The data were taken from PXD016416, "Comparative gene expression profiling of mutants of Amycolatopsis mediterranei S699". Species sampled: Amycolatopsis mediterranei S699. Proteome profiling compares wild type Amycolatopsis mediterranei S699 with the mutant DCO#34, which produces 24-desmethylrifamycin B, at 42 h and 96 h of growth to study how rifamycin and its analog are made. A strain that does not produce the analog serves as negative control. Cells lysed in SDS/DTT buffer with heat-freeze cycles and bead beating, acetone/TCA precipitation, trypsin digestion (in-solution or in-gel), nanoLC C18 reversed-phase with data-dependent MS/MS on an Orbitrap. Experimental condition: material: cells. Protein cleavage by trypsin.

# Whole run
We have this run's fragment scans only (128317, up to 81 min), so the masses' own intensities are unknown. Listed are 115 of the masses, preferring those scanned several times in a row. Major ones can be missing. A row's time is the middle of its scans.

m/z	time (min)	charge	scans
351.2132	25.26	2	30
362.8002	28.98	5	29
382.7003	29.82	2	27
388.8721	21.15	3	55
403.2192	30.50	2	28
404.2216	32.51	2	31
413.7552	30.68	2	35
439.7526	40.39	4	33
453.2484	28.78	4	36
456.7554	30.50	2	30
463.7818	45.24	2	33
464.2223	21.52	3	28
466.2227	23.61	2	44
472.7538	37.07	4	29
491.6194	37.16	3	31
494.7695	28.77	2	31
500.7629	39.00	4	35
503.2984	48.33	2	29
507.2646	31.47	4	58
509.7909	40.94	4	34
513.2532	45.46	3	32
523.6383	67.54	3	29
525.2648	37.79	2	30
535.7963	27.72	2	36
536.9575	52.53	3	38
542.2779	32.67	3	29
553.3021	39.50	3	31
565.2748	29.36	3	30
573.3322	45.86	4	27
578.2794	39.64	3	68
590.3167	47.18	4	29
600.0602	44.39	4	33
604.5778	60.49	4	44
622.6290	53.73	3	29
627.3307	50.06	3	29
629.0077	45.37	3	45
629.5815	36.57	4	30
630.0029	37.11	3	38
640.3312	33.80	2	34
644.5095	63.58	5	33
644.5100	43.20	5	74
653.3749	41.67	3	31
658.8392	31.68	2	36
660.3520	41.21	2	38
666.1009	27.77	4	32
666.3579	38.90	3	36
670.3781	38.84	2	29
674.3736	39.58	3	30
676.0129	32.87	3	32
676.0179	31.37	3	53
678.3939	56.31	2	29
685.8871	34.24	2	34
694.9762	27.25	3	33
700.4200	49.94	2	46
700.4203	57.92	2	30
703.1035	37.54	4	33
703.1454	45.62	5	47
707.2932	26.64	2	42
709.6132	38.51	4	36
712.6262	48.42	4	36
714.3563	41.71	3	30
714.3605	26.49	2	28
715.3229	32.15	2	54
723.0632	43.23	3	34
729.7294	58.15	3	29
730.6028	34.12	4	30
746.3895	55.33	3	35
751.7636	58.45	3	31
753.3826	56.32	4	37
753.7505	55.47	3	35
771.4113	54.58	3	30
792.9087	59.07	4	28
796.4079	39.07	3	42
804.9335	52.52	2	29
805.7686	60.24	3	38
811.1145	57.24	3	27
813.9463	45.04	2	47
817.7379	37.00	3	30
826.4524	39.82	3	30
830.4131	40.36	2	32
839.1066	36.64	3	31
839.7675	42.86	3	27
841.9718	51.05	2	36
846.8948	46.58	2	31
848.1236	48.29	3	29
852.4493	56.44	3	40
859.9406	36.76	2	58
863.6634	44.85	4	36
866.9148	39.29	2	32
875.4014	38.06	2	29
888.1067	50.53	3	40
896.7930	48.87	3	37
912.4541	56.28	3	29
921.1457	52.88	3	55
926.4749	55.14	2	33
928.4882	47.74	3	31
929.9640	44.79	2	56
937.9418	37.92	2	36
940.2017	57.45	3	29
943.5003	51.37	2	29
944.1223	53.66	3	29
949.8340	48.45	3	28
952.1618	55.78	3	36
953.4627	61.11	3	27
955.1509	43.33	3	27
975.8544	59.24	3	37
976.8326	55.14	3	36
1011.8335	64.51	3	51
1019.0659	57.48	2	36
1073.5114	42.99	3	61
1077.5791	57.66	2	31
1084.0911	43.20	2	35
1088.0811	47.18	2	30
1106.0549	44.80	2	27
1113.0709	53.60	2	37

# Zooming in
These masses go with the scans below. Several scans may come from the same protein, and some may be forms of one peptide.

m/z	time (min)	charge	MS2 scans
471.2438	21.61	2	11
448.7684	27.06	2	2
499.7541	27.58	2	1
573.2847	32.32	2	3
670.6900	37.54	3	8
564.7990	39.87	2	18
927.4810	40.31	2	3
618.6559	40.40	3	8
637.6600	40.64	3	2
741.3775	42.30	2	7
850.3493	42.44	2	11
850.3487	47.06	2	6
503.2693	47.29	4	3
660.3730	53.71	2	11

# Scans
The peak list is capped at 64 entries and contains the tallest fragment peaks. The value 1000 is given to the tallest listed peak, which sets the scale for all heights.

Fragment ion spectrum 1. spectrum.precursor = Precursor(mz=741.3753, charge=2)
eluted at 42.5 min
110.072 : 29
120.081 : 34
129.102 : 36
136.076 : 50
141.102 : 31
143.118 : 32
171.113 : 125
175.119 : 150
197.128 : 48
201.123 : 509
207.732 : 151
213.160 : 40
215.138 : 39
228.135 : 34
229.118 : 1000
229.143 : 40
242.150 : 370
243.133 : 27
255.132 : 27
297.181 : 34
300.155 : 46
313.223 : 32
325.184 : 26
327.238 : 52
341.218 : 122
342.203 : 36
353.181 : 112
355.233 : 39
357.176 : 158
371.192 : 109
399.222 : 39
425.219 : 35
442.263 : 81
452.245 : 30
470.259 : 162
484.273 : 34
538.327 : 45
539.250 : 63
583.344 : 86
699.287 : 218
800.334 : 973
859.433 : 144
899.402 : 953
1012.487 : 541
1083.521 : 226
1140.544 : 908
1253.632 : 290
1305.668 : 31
Peak annotations: y1 at 175.119; y3 at 425.219; y4 at 539.250; y5 at 699.287; y6 at 800.334; y7 at 899.402; y8 at 1012.487; y9 at 1083.521; y10 at 1140.544; y11 at 1253.632; b2 at 229.118; b3 at 342.203; b4 at 399.222; b5 at 470.259; b6 at 583.344; b5-H2O at 452.245; a2 at 201.123; a5 at 442.263; int. IG-CO at 143.118; int. IG at 171.113; int. LV at 213.160; int. EI-CO at 215.138; int. IGA at 242.150; int. EI at 243.133; int. EIG at 300.155; int. GALV at 341.218; int. IGAL at 355.233; int. EIGA at 371.192; imm Y at 136.076
Peptide candidates: {"VEIGALVTC[Carbamidomethyl]NSYR": "99%"}
From: Luciferase-like domain-containing protein (RAM_11815, A0A9R0NUG8)

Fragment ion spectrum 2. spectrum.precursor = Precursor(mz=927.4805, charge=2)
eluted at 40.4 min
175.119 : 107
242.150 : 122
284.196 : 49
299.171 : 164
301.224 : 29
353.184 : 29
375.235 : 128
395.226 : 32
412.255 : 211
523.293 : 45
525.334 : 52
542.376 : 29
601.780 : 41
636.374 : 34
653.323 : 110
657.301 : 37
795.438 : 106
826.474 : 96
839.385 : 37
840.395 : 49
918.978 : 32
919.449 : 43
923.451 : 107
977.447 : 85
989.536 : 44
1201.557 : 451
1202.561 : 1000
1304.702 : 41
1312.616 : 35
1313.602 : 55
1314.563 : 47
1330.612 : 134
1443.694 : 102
Peak annotations: y1 at 175.119; y3 at 375.235; y5 at 653.323; y7 at 839.385; y10 at 1201.557; b3 at 284.196; b4 at 412.255; b5 at 525.334; b4-NH3 at 395.226; b6-NH3 at 636.374; int. GLQ at 299.171
Peptide candidates: {"IGLQLQPQHADYDSIR": "99%"}
From: Luciferase-like domain-containing protein (RAM_11815, A0A9R0NUG8)

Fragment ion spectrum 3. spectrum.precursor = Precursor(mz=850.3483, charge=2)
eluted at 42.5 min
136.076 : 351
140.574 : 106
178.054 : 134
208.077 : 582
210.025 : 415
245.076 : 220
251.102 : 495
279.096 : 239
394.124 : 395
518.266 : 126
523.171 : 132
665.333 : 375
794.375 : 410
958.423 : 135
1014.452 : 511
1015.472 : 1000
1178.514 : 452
Peak annotations: y6 at 518.266; y7 at 665.333; y8 at 794.375; y10 at 1014.452; b2 at 279.096; b3 at 394.124; a2 at 251.102; int. DE at 245.076; imm Y at 136.076
Peptide candidates: {"DYDEYGYEFGTAGGR": "99%"}
From: Luciferase-like domain-containing protein (RAM_11815, A0A9R0NUG8)

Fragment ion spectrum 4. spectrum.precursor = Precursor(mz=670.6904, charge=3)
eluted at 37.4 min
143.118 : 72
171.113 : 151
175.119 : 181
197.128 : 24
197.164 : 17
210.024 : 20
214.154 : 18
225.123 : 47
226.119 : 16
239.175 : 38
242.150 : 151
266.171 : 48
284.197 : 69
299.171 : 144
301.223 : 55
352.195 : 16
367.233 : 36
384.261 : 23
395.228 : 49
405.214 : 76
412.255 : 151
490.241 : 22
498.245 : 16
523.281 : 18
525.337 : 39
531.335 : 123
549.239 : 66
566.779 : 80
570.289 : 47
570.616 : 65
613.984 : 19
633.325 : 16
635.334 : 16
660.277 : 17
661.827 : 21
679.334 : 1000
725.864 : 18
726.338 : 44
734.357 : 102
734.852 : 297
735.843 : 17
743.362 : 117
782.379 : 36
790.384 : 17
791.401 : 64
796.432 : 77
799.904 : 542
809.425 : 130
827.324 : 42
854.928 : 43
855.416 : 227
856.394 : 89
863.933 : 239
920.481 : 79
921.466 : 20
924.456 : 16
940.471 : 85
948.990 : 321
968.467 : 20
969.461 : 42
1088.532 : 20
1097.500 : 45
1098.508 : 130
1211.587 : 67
Against scan 2, this peptide measures about 156.10 Da heavier. Shared peaks include that scan's b3, b4, b5 and y1. Shifted by that mass: that scan's y3 to 531.335 (y4 here), y5 to 809.425 (y6 here).
Peak annotations: y1 at 175.119; y4 at 531.335; y4 2+ at 266.171; y6 at 809.425; y6 2+ at 405.214; y7 at 924.456; y8 2+ at 498.245; y9 2+ at 566.779; y11 2+ at 679.334; y12 2+ at 743.362; y13 2+ at 799.904; y14 2+ at 863.933; y15 2+ at 920.481; y15 3+ at 613.984; y16 2+ at 948.990; b2 at 171.113; b3 at 284.197; b4 at 412.255; b5 at 525.337; y12-H2O 2+ at 734.357; y12-NH3 2+ at 734.852; y14-H2O 2+ at 854.928; y14-NH3 2+ at 855.416; y16-NH3 2+ at 940.471; b4-NH3 at 395.228; a2 at 143.118; a4 at 384.261; int. LQ-CO at 214.154; int. QP at 226.119; int. LQ at 242.150; int. GLQ at 299.171; int. PQHAD at 549.239
Peptide candidates: {"IGLQLQPQHADYDSIRR": "99%"}
From: Luciferase-like domain-containing protein (RAM_11815, A0A9R0NUG8)

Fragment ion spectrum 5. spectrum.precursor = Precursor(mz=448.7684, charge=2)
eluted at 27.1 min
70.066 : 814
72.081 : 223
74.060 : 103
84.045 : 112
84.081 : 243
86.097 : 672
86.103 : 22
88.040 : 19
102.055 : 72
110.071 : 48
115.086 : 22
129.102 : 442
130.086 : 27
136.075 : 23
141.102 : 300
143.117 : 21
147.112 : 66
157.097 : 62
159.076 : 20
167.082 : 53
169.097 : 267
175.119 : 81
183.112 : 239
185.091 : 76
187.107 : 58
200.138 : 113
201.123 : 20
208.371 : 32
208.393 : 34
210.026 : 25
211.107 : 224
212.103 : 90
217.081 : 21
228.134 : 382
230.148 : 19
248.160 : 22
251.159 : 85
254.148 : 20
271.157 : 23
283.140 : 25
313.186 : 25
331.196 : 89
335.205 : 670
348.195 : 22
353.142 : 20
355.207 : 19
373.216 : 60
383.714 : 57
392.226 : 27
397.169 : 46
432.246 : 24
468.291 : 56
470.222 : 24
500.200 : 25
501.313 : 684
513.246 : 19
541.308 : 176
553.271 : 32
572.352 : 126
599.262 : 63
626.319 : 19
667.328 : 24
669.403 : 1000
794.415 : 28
Peak annotations: y1 at 147.112; y4 at 501.313; y4 2+ at 251.159; y5 at 572.352; y6 at 669.403; y6 2+ at 335.205; y7 2+ at 392.226; b2 at 228.134; y1-H2O at 129.102; y1-NH3 at 130.086; y7-NH3 2+ at 383.714; b2-NH3 at 211.107; a2 at 200.138; int. PA-CO at 141.102; int. PA at 169.097; int. NP at 212.103; int. NPA at 283.140; int. PTR at 355.207; imm P at 70.066; imm T at 74.060; imm K-NH3 at 84.081; imm L/I at 86.097
Peptide candidates: {"LNPAPTRK": "80%", "none of these": "20%"}
From: Luciferase-like domain-containing protein (RAM_11815, A0A9R0NUG8), if the peptide is right

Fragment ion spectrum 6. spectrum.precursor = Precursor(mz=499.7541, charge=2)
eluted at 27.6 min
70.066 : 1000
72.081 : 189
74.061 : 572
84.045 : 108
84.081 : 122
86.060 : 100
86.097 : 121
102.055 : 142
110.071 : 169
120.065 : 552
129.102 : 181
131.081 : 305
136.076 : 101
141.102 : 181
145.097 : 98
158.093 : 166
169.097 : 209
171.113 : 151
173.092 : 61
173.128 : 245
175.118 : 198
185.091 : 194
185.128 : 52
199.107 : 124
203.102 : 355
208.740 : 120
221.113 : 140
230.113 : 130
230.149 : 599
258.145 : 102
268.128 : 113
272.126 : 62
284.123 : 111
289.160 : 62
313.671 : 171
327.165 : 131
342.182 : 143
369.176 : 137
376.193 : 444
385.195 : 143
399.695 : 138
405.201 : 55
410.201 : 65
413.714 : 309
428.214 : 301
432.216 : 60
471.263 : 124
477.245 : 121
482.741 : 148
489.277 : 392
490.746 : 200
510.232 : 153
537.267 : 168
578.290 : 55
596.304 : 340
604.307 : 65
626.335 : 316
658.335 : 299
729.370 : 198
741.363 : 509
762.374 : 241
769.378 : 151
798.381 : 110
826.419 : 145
Peak annotations: y1 at 175.118; y3 at 289.160; y4 at 376.193; y5 at 489.277; y6 at 626.335; y6 2+ at 313.671; y7 at 741.363; b2 at 258.145; b4 at 510.232; y1-NH3 at 158.093; y5-H2O at 471.263; a1 at 131.081; a2 at 230.149; precursor-H2O 2+ at 490.746; imm V at 72.081; imm T at 74.061; imm L/I at 86.097; imm H at 110.071
Peptide candidates: {"[Carbamidomethyl]-TVDHISGGR": "40%", "TVD[Carbamidomethyl]HISGGR": "20%", "none of these": "40%"}
From: Luciferase-like domain-containing protein (RAM_11815, A0A9R0NUG8), if the peptide is right

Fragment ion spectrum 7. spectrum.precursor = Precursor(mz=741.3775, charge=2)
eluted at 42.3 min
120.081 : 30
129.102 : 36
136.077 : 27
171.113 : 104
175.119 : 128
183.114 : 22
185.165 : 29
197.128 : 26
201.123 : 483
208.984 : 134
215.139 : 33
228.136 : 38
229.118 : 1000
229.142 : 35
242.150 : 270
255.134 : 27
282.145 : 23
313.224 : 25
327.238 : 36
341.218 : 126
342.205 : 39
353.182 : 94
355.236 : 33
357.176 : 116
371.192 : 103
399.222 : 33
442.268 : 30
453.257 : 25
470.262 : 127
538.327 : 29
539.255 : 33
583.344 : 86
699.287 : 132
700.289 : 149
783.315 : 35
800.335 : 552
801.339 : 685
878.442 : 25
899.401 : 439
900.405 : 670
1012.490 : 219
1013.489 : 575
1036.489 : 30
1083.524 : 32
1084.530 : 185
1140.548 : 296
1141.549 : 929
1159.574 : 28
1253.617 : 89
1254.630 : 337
Same precursor as scan 1 and at about the same time. The peaks in common include scan 1's y4, y5, y6, y7, y8, y9, y10 and y11.
Peak annotations: y1 at 175.119; y4 at 539.255; y5 at 699.287; y6 at 800.335; y7 at 899.401; y8 at 1012.490; y9 at 1083.524; y10 at 1140.548; y11 at 1253.617; b2 at 229.118; b3 at 342.205; b4 at 399.222; b5 at 470.262; b6 at 583.344; y6-NH3 at 783.315; a2 at 201.123; a5 at 442.268; int. IG at 171.113; int. IGA at 242.150; int. GALV at 341.218; int. IGAL at 355.236; int. EIGA at 371.192; imm Y at 136.077
Peptide candidates: {"VEIGALVTC[Carbamidomethyl]NSYR": "99%"}
From: Luciferase-like domain-containing protein (RAM_11815, A0A9R0NUG8)

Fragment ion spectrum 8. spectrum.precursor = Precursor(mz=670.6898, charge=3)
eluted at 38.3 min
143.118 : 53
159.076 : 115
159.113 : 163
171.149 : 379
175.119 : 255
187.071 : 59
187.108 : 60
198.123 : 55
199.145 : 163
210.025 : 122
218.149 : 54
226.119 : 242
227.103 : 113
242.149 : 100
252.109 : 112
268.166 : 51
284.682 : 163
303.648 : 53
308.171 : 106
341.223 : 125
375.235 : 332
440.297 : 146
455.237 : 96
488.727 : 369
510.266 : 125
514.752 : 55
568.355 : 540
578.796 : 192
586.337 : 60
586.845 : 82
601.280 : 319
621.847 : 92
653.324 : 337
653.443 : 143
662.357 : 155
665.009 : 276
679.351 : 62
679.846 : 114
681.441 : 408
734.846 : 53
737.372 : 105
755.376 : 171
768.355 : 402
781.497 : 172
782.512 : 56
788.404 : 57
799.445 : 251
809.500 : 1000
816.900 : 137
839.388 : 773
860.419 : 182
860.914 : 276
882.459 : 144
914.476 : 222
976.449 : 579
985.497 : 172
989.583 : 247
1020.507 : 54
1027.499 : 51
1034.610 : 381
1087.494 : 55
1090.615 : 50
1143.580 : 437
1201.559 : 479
Against scan 2, the neutral mass is about 156.10 Da heavier. Shared peaks include scan 2's y1, y3, y5, y7 and y10. Shifted by that mass: scan 2's b3 to 440.297 (b4 here), b4 to 568.355 (b5 here), b5 to 681.441 (b6 here).
Peak annotations: y1 at 175.119; y3 at 375.235; y5 at 653.324; y6 at 768.355; y7 at 839.388; y8 at 976.449; y8 2+ at 488.727; y10 at 1201.559; y10 2+ at 601.280; b4 at 440.297; b5 at 568.355; b5 2+ at 284.682; b6 at 681.441; b6 2+ at 341.223; b7 at 809.500; b9 at 1034.610; b10 2+ at 586.337; a6 at 653.443; precursor-NH3 3+ at 665.009; int. AD-CO at 159.076; int. AD at 187.071; int. QP-CO at 198.123; int. QP at 226.119; int. LQ at 242.149
Peptide candidates: {"RIGLQLQPQHADYDSIR": "99%"}
From: Luciferase-like domain-containing protein (RAM_11815, A0A9R0NUG8)

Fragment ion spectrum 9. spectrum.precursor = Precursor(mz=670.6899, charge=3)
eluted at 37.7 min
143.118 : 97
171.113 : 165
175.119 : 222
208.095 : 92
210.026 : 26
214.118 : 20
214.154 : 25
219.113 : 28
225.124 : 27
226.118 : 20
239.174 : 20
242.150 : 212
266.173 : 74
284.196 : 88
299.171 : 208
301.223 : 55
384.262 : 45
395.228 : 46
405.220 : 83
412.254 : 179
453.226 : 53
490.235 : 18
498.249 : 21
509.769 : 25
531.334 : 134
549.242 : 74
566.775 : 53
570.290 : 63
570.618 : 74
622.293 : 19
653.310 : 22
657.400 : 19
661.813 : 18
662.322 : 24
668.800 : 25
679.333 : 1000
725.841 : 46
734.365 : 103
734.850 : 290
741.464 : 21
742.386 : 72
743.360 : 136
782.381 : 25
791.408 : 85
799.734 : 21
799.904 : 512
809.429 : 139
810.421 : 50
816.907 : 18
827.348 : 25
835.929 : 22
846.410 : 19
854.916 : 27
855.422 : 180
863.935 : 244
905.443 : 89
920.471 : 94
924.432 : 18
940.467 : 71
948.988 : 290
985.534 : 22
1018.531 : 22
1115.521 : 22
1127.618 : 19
Same precursor as scan 4 and at about the same time. Recurring here: that scan's y8 2+, y9 2+, y11 2+, y12 2+, y13 2+, y14 2+, y15 2+ and y16 2+.
Peak annotations: y1 at 175.119; y4 at 531.334; y4 2+ at 266.173; y6 at 809.429; y6 2+ at 405.220; y8 2+ at 498.249; y9 2+ at 566.775; y11 2+ at 679.333; y12 2+ at 743.360; y13 2+ at 799.904; y14 2+ at 863.935; y15 2+ at 920.471; y16 2+ at 948.988; b2 at 171.113; b3 at 284.196; b4 at 412.254; y6-H2O at 791.408; y9-NH3 at 1115.521; y10-NH3 2+ at 622.293; y12-H2O 2+ at 734.365; y12-NH3 2+ at 734.850; y14-H2O 2+ at 854.916; y14-NH3 2+ at 855.422; y16-NH3 2+ at 940.467; b4-NH3 at 395.228; a2 at 143.118; a4 at 384.262; int. LQ-CO at 214.154; int. QP at 226.118; int. LQ at 242.150; int. GLQ at 299.171; int. PQHAD at 549.242
Peptide candidates: {"IGLQLQPQHADYDSIRR": "99%"}
From: Luciferase-like domain-containing protein (RAM_11815, A0A9R0NUG8)

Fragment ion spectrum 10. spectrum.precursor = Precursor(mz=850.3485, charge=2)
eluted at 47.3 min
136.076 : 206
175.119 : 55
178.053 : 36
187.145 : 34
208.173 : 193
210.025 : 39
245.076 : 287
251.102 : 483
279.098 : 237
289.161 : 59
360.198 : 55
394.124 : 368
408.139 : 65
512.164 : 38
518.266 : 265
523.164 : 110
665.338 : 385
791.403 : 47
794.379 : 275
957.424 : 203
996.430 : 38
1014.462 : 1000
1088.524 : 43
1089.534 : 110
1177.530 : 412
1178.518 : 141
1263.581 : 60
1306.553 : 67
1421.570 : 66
The same precursor as scan 3, but 5 min later. The peaks in common include that scan's b2, b3, y6, y7, y8 and y10.
Peak annotations: y1 at 175.119; y3 at 289.161; y4 at 360.198; y6 at 518.266; y7 at 665.338; y8 at 794.379; y9 at 957.424; y10 at 1014.462; y11 at 1177.530; y12 at 1306.553; y13 at 1421.570; b2 at 279.098; b3 at 394.124; b4 at 523.164; a2 at 251.102; int. DE at 245.076; int. YDE at 408.139; imm Y at 136.076
Peptide candidates: {"DYDEYGYEFGTAGGR": "99%"}
From: Luciferase-like domain-containing protein (RAM_11815, A0A9R0NUG8)

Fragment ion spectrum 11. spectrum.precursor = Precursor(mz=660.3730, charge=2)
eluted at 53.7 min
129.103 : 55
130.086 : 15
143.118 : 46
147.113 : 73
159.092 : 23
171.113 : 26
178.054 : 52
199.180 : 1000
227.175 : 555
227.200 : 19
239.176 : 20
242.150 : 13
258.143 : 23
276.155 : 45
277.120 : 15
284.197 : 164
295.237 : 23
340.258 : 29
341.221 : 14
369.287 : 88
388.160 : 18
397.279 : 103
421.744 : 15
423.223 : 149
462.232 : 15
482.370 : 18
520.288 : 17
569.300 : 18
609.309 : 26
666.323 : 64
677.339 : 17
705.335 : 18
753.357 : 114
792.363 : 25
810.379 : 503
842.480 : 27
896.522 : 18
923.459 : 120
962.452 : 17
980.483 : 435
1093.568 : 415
Peak annotations: y1 at 147.113; y2 at 276.155; y3 at 423.223; y4 at 609.309; y5 at 666.323; y6 at 753.357; y7 at 810.379; y8 at 923.459; y8 2+ at 462.232; y9 at 980.483; y10 at 1093.568; b2 at 227.175; b3 at 340.258; b4 at 397.279; y1-H2O at 129.103; y1-NH3 at 130.086; y2-H2O at 258.143; y7-H2O at 792.363; a2 at 199.180; a4 at 369.287; int. LG-CO at 143.118; int. LG at 171.113; int. FE at 277.120; int. ILG at 284.197; int. GSGW at 388.160; imm W at 159.092
Peptide candidates: {"LILGIGSGWFEK": "99%"}
From: Luciferase-like domain-containing protein (RAM_11815, A0A9R0NUG8)

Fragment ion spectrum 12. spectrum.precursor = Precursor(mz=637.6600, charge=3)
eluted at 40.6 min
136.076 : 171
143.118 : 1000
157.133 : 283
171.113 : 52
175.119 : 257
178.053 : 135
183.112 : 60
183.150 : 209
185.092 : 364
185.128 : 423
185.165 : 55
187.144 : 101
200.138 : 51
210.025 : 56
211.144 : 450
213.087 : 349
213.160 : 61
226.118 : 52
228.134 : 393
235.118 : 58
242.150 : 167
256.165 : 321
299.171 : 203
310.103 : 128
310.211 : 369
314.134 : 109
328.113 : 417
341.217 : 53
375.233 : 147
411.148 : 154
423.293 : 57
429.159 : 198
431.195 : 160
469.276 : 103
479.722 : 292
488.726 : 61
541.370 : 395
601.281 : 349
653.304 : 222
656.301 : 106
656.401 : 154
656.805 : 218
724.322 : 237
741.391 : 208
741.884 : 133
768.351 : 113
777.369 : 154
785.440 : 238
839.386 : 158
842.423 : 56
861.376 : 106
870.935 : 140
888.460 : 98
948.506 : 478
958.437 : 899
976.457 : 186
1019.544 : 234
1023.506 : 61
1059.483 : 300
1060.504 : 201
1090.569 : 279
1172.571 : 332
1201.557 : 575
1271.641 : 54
Against scan 2, the neutral mass is about 57.01 Da heavier. Recurring here: that scan's y1, y3, y7 and y10. Moved by the same mass: scan 2's b3 to 341.217, b4 to 469.276.
Peak annotations: y1 at 175.119; y3 at 375.233; y6 at 768.351; y7 at 839.386; y8 2+ at 488.726; y10 at 1201.557; y10 2+ at 601.281; y14 2+ at 842.423; y15 2+ at 870.935; b1 at 171.113; b2 at 228.134; b3 at 341.217; b4 at 469.276; y8-H2O at 958.437; y8-H2O 2+ at 479.722; y11-H2O 2+ at 656.301; y11-NH3 2+ at 656.805; y13-NH3 2+ at 777.369; a1 at 143.118; a2 at 200.138; int. GLQ at 299.171; imm Y at 136.076
Peptide candidates: {"[Carbamidomethyl]-IGLQLQPQHADYDSIR": "85%", "none of these": "15%"}
From: Luciferase-like domain-containing protein (RAM_11815, A0A9R0NUG8)

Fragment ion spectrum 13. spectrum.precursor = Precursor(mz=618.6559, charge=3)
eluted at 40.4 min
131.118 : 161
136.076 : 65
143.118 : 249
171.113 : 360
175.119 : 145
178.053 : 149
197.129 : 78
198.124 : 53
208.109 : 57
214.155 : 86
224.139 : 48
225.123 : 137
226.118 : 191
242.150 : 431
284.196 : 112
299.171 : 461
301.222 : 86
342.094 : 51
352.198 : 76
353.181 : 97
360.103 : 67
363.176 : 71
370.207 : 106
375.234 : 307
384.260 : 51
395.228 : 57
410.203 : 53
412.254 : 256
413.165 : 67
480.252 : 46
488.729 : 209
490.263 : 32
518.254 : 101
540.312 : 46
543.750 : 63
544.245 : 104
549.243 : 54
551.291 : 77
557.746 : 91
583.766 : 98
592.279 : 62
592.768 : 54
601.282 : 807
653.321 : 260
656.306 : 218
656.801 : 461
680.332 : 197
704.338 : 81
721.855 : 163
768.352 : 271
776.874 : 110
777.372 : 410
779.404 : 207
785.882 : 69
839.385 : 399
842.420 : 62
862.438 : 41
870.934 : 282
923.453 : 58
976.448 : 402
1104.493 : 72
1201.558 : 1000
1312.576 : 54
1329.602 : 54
Same neutral mass as scan 2, at another charge and at about the same time. Recurring here: scan 2's b3, b4, y1, y3, y5, y7 and y10.
Peak annotations: y1 at 175.119; y3 at 375.234; y4 at 490.263; y5 at 653.321; y6 at 768.352; y7 at 839.385; y8 at 976.448; y8 2+ at 488.729; y9 at 1104.493; y10 at 1201.558; y10 2+ at 601.282; y11 at 1329.602; y12 2+ at 721.855; y13 2+ at 785.882; y14 2+ at 842.420; y15 2+ at 870.934; b2 at 171.113; b3 at 284.196; b4 at 412.254; y9-H2O 2+ at 543.750; y9-NH3 2+ at 544.245; y10-H2O 2+ at 592.279; y10-NH3 2+ at 592.768; y11-NH3 at 1312.576; y11-H2O 2+ at 656.306; y11-NH3 2+ at 656.801; y13-H2O 2+ at 776.874; y13-NH3 2+ at 777.372; b4-NH3 at 395.228; a2 at 143.118; a4 at 384.260; int. QP-CO at 198.124; int. LQ-CO at 214.155; int. QP at 226.118; int. LQ at 242.150; int. GLQ at 299.171; int. PQH at 363.176; int. QLQ at 370.207; int. PQHAD at 549.243; imm Y at 136.076
Peptide candidates: {"IGLQLQPQHADYDSIR": "99%"}
From: Luciferase-like domain-containing protein (RAM_11815, A0A9R0NUG8)

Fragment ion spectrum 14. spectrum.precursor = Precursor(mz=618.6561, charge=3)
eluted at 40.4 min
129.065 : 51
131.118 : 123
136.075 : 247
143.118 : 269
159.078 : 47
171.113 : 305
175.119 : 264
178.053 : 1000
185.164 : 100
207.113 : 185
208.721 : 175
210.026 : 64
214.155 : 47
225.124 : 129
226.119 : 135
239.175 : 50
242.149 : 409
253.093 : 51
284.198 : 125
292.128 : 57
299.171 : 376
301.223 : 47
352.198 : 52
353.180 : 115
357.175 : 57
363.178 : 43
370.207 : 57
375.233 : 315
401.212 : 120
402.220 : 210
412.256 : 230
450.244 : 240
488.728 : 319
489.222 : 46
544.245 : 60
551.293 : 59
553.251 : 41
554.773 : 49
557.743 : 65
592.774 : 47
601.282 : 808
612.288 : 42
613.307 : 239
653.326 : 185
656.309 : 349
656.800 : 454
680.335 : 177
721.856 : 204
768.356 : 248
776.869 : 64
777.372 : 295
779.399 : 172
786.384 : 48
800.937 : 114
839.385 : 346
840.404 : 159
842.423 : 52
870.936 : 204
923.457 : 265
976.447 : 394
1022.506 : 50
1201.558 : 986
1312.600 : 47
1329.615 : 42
The same neutral mass as scan 2, at another charge and at about the same time. Shared peaks include scan 2's b3, b4, y1, y3, y5, y7 and y10.
Peak annotations: y1 at 175.119; y3 at 375.233; y5 at 653.326; y6 at 768.356; y7 at 839.385; y8 at 976.447; y8 2+ at 488.728; y10 at 1201.558; y10 2+ at 601.282; y11 at 1329.615; y12 2+ at 721.856; y14 2+ at 842.423; y15 2+ at 870.936; b2 at 171.113; b3 at 284.198; b4 at 412.256; y9-NH3 2+ at 544.245; y10-NH3 2+ at 592.774; y11-NH3 at 1312.600; y11-H2O 2+ at 656.309; y11-NH3 2+ at 656.800; y13-NH3 2+ at 777.372; a2 at 143.118; int. LQ-CO at 214.155; int. QP at 226.119; int. LQ at 242.149; int. GLQ at 299.171; int. PQH at 363.178; int. QLQ at 370.207; imm Y at 136.075
Peptide candidates: {"IGLQLQPQHADYDSIR": "99%"}
From: Luciferase-like domain-containing protein (RAM_11815, A0A9R0NUG8)

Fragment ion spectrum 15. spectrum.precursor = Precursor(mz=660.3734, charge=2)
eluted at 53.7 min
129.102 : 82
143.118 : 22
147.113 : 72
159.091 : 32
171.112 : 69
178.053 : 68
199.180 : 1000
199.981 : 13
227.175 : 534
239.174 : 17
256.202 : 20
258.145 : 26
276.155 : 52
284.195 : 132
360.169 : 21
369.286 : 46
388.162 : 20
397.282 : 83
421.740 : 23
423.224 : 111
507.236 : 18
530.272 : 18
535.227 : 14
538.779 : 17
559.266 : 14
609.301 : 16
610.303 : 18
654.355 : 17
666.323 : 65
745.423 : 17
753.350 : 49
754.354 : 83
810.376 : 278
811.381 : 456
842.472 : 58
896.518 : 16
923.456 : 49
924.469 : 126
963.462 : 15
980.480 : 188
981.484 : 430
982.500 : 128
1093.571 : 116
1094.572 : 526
The same precursor as scan 11 and at about the same time. The peaks in common include scan 11's y3, y4, y5, y6, y7, y8, y9 and y10.
Peak annotations: y1 at 147.113; y2 at 276.155; y3 at 423.224; y4 at 609.301; y5 at 666.323; y6 at 753.350; y7 at 810.376; y8 at 923.456; y9 at 980.480; y10 at 1093.571; b2 at 227.175; b4 at 397.282; y1-H2O at 129.102; y2-H2O at 258.145; y9-NH3 at 963.462; y10-NH3 2+ at 538.779; a2 at 199.180; a4 at 369.286; int. LG-CO at 143.118; int. LG at 171.112; int. ILG at 284.195; int. GSGW at 388.162; imm W at 159.091
Peptide candidates: {"LILGIGSGWFEK": "99%"}
From: Luciferase-like domain-containing protein (RAM_11815, A0A9R0NUG8)

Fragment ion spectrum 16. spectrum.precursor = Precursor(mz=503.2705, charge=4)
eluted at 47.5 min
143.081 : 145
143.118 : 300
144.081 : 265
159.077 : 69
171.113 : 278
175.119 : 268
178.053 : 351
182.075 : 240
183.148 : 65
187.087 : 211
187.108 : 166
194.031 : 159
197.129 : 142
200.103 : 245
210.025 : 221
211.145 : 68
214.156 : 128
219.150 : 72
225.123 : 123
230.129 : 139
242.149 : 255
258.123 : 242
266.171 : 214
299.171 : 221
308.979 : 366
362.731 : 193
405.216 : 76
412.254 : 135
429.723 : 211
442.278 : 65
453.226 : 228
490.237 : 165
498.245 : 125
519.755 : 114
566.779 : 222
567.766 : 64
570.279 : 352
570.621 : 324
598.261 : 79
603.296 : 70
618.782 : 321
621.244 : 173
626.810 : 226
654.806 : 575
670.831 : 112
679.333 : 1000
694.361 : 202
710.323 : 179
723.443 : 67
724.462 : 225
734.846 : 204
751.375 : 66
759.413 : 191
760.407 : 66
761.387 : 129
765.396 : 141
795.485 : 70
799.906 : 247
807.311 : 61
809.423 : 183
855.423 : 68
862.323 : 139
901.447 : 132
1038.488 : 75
Same neutral mass as scan 4, in a different charge state, but 10 min later. The peaks in common include that scan's y1, y4 2+, y6, y6 2+, y8 2+, y9 2+, y11 2+ and y13 2+.
Peak annotations: y1 at 175.119; y4 2+ at 266.171; y6 at 809.423; y6 2+ at 405.216; y8 2+ at 498.245; y9 2+ at 566.779; y11 2+ at 679.333; y11 3+ at 453.226; y13 2+ at 799.906; b2 at 171.113; b4 at 412.254; y12-NH3 2+ at 734.846; y14-NH3 2+ at 855.423; a2 at 143.118; int. GLQ at 299.171
Peptide candidates: {"IGLQLQPQHADYDSIRR": "99%"}
From: Luciferase-like domain-containing protein (RAM_11815, A0A9R0NUG8)

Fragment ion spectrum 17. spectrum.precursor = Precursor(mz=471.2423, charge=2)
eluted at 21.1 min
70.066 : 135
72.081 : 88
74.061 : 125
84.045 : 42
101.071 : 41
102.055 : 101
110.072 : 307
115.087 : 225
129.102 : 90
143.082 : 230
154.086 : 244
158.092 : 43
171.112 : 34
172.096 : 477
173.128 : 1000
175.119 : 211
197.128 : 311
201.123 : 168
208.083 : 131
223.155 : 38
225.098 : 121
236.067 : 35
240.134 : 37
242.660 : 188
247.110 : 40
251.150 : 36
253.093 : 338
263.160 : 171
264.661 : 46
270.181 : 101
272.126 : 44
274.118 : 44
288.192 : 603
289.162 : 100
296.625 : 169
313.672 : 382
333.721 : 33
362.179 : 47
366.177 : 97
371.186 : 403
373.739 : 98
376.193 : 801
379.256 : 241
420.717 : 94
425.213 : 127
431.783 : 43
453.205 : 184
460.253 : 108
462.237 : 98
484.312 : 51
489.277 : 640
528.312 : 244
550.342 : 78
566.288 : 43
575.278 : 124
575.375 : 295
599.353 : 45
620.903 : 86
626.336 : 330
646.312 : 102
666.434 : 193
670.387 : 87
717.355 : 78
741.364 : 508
Peak annotations: y1 at 175.119; y3 at 289.162; y4 at 376.193; y5 at 489.277; y6 at 626.336; y6 2+ at 313.672; y7 at 741.364; y7 2+ at 371.186; y8 2+ at 420.717; b2 at 201.123; b4 at 453.205; b5 at 566.288; y1-NH3 at 158.092; y7-H2O 2+ at 362.179; a1 at 74.061; a2 at 173.128; a4 at 425.213; precursor-H2O 2+ at 462.237; int. HI-CO at 223.155; int. DH-CO at 225.098; int. HI at 251.150; int. DH at 253.093; int. DHI at 366.177; imm V at 72.081; imm H at 110.072
Peptide candidates: {"TVDHISGGR": "98%"}
From: Luciferase-like domain-containing protein (RAM_11815, A0A9R0NUG8)

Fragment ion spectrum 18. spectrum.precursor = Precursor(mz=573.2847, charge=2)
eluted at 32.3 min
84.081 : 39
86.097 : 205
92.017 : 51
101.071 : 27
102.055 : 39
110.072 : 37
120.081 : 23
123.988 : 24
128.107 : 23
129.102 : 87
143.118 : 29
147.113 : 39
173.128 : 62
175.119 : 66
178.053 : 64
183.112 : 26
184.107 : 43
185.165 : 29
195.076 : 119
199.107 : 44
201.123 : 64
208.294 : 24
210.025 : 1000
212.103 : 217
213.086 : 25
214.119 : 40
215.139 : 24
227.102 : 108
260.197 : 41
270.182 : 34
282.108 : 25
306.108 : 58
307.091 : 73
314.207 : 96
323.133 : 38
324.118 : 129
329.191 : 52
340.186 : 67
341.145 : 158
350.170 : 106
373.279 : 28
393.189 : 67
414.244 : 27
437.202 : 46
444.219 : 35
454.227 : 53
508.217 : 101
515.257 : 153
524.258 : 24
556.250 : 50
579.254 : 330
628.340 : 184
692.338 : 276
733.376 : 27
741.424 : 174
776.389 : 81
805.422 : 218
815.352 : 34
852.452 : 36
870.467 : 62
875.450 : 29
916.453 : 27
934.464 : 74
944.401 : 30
Peak annotations: y1 at 175.119; y3 at 393.189; y4 at 508.217; y5 at 579.254; y6 at 692.338; y7 at 805.422; y8 at 934.464; b2 at 212.103; b3 at 341.145; b4 at 454.227; y3-CH4SO at 329.191; y4-CH4SO at 444.219; y5-CH4SO at 515.257; y6-CH4SO at 628.340; y7-CH4SO at 741.424; y8-CH4SO at 870.467; y8-H2O at 916.453; b2-NH3 at 195.076; b3-H2O at 323.133; b3-NH3 at 324.118; b4-NH3 at 437.202; a2 at 184.107; int. PEL at 340.186; imm L/I at 86.097; imm E at 102.055
Peptide candidates: {"NPELLADM[Oxidation]AR": "99%"}
From: Luciferase-like domain-containing protein (RAM_11815, A0A9R0NUG8)

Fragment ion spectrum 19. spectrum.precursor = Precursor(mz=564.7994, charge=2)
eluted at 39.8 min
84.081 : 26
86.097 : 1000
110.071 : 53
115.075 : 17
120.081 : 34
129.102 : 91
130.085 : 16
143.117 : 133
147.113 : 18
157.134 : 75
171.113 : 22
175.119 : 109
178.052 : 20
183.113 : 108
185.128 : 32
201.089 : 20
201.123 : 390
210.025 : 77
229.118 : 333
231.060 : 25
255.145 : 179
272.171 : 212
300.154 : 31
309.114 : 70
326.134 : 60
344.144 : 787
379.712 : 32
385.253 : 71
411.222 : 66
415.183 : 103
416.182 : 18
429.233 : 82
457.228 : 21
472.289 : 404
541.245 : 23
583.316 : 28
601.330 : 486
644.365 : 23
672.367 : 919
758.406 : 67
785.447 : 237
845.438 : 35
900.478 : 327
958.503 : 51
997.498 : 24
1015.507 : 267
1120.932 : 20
Peak annotations: y1 at 175.119; y2 at 272.171; y3 at 385.253; y4 at 472.289; y5 at 601.330; y6 at 672.367; y7 at 785.447; y8 at 900.478; y9 at 1015.507; b2 at 229.118; b3 at 344.144; b4 at 457.228; y2-NH3 at 255.145; y5-H2O at 583.316; y9-H2O at 997.498; b3-H2O at 326.134; a2 at 201.123; a4 at 429.233; int. LA-CO at 157.134; int. LA at 185.128; int. DD at 231.060; int. DLA at 300.154; int. DDLA at 415.183; imm L/I at 86.097
Peptide candidates: {"LDDLAESLPR": "99%"}
From: Luciferase-like domain-containing protein (RAM_11815, A0A9R0NUG8)

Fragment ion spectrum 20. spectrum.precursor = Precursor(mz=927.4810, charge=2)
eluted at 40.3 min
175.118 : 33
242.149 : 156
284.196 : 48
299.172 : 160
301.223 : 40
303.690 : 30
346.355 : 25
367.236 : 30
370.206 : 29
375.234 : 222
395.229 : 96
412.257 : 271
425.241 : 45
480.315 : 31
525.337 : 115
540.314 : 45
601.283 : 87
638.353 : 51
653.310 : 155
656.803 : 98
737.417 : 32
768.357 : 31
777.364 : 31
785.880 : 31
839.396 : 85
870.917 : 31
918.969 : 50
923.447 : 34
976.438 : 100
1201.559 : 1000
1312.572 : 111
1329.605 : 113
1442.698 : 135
The same neutral mass as scan 14, in a different charge state and at about the same time. Recurring here: scan 14's y1, y3, y6, y7, y8, y10, y10 2+ and y11.
Peak annotations: y1 at 175.118; y3 at 375.234; y6 at 768.357; y7 at 839.396; y8 at 976.438; y10 at 1201.559; y10 2+ at 601.283; y11 at 1329.605; y12 at 1442.698; y13 2+ at 785.880; b3 at 284.196; b4 at 412.257; b5 at 525.337; y11-NH3 at 1312.572; y11-NH3 2+ at 656.803; y13-NH3 2+ at 777.364; b4-NH3 at 395.229; precursor-NH3 2+ at 918.969; int. LQ at 242.149; int. GLQ at 299.172; int. QLQ at 370.206
Peptide candidates: {"IGLQLQPQHADYDSIR": "99%"}
From: Luciferase-like domain-containing protein (RAM_11815, A0A9R0NUG8)

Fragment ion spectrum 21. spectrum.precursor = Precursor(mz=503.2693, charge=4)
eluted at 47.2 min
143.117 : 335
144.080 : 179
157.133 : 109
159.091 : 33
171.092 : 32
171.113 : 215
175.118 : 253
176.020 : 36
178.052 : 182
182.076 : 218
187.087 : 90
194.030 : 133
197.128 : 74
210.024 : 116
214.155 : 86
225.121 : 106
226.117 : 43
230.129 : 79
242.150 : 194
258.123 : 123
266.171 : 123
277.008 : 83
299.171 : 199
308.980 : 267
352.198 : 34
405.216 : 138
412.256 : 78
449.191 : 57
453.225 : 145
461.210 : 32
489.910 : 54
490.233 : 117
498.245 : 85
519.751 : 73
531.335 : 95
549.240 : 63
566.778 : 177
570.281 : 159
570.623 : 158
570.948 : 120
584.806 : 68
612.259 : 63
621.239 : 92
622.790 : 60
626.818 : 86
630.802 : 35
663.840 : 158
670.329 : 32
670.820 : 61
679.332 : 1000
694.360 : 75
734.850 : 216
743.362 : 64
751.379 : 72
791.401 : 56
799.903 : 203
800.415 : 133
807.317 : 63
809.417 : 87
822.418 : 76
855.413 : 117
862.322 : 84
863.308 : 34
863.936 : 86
Same neutral mass as scan 9, at another charge, but 9 min later. The peaks in common include that scan's y6, y6 2+, y8 2+, y9 2+, y11 2+, y12 2+, y13 2+ and y14 2+.
Peak annotations: y1 at 175.118; y4 at 531.335; y4 2+ at 266.171; y6 at 809.417; y6 2+ at 405.216; y8 2+ at 498.245; y9 2+ at 566.778; y10 2+ at 630.802; y11 2+ at 679.332; y11 3+ at 453.225; y12 2+ at 743.362; y13 2+ at 799.903; y14 2+ at 863.936; b2 at 171.113; b4 at 412.256; y11-H2O 2+ at 670.329; y11-NH3 2+ at 670.820; y12-NH3 2+ at 734.850; y14-NH3 2+ at 855.413; a2 at 143.117; int. LQ-CO at 214.155; int. QP at 226.117; int. LQ at 242.150; int. GLQ at 299.171; int. PQHAD at 549.240
Peptide candidates: {"IGLQLQPQHADYDSIRR": "99%"}
From: Luciferase-like domain-containing protein (RAM_11815, A0A9R0NUG8)

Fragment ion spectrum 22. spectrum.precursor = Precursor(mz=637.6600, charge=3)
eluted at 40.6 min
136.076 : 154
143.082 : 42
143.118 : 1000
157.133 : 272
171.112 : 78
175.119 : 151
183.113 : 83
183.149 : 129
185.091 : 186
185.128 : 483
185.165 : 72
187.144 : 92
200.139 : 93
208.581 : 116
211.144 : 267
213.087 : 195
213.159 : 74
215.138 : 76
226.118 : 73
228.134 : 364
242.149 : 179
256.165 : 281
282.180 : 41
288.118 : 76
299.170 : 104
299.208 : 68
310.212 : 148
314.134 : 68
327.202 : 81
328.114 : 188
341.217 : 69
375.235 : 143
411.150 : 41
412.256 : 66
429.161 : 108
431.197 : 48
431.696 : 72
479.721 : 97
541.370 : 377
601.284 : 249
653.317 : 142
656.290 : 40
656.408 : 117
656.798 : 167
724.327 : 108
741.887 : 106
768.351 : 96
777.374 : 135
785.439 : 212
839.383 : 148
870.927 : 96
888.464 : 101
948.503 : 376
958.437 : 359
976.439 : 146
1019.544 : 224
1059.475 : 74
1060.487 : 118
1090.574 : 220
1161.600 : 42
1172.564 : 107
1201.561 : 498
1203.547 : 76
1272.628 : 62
Same precursor as scan 12 and at about the same time. Shared peaks include scan 12's b3, y1, y3, y6, y7, y10, y10 2+ and y15 2+.
Peak annotations: y1 at 175.119; y3 at 375.235; y5 at 653.317; y6 at 768.351; y7 at 839.383; y8 at 976.439; y10 at 1201.561; y10 2+ at 601.284; y15 2+ at 870.927; b1 at 171.112; b2 at 228.134; b3 at 341.217; y8-H2O at 958.437; y8-H2O 2+ at 479.721; y11-NH3 2+ at 656.798; y13-NH3 2+ at 777.374; a1 at 143.118; a2 at 200.139; int. QP at 226.118; int. LQ at 242.149; int. GLQ at 299.170; int. GLQL at 412.256; imm Y at 136.076
Peptide candidates: {"[Carbamidomethyl]-IGLQLQPQHADYDSIR": "85%", "none of these": "15%"}
From: Luciferase-like domain-containing protein (RAM_11815, A0A9R0NUG8)

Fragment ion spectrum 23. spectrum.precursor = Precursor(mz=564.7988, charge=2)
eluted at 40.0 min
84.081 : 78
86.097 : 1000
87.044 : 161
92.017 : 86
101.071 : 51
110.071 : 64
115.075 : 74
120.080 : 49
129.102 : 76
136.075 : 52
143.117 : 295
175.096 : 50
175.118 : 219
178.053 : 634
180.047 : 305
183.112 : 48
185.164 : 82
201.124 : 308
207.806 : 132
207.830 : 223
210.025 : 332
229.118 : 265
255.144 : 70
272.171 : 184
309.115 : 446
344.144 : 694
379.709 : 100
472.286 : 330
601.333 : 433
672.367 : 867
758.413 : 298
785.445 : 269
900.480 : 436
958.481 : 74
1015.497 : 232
The same precursor as scan 19 and at about the same time. Shared peaks include that scan's y1, y2, y4, y5, y6, y7, y8 and y9.
Peak annotations: y1 at 175.118; y2 at 272.171; y4 at 472.286; y5 at 601.333; y6 at 672.367; y7 at 785.445; y8 at 900.480; y9 at 1015.497; b2 at 229.118; b3 at 344.144; y2-NH3 at 255.144; a2 at 201.124; imm L/I at 86.097
Peptide candidates: {"LDDLAESLPR": "99%"}
From: Luciferase-like domain-containing protein (RAM_11815, A0A9R0NUG8)

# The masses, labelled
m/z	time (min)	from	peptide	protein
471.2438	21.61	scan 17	TVDHISGGR	Luciferase-like domain-containing protein (A0A9R0NUG8)
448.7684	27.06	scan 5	LNPAPTRK (uncertain)	Luciferase-like domain-containing protein (A0A9R0NUG8), if the peptide is right
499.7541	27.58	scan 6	[Carbamidomethyl]-TVDHISGGR (only a guess)	Luciferase-like domain-containing protein (A0A9R0NUG8), if the peptide is right
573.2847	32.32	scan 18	NPELLADM[Oxidation]AR	Luciferase-like domain-containing protein (A0A9R0NUG8)
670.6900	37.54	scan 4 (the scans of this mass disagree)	IGLQLQPQHADYDSIRR	Luciferase-like domain-containing protein (A0A9R0NUG8)
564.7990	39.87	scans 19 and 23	LDDLAESLPR	Luciferase-like domain-containing protein (A0A9R0NUG8)
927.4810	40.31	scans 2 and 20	IGLQLQPQHADYDSIR	Luciferase-like domain-containing protein (A0A9R0NUG8)
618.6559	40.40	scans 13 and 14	IGLQLQPQHADYDSIR	Luciferase-like domain-containing protein (A0A9R0NUG8)
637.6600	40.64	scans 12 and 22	[Carbamidomethyl]-IGLQLQPQHADYDSIR	Luciferase-like domain-containing protein (A0A9R0NUG8)
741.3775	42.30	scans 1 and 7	VEIGALVTC[Carbamidomethyl]NSYR	Luciferase-like domain-containing protein (A0A9R0NUG8)
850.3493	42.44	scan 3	DYDEYGYEFGTAGGR	Luciferase-like domain-containing protein (A0A9R0NUG8)
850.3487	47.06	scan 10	DYDEYGYEFGTAGGR	Luciferase-like domain-containing protein (A0A9R0NUG8)
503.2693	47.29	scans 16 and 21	IGLQLQPQHADYDSIRR	Luciferase-like domain-containing protein (A0A9R0NUG8)
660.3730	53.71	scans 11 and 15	LILGIGSGWFEK	Luciferase-like domain-containing protein (A0A9R0NUG8)

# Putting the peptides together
- Scans 1, 2, 3, 4, 7, 8, 9, 10, 11, 12, 13, 14, 15, 16, 17, 18, 19, 20, 21, 22 and 23: 9 peptides of Luciferase-like domain-containing protein (RAM_11815, A0A9R0NUG8). These scans cover residues 7-24 and 71-139 of its 259 residues. Scans 5 and 6 may belong here too.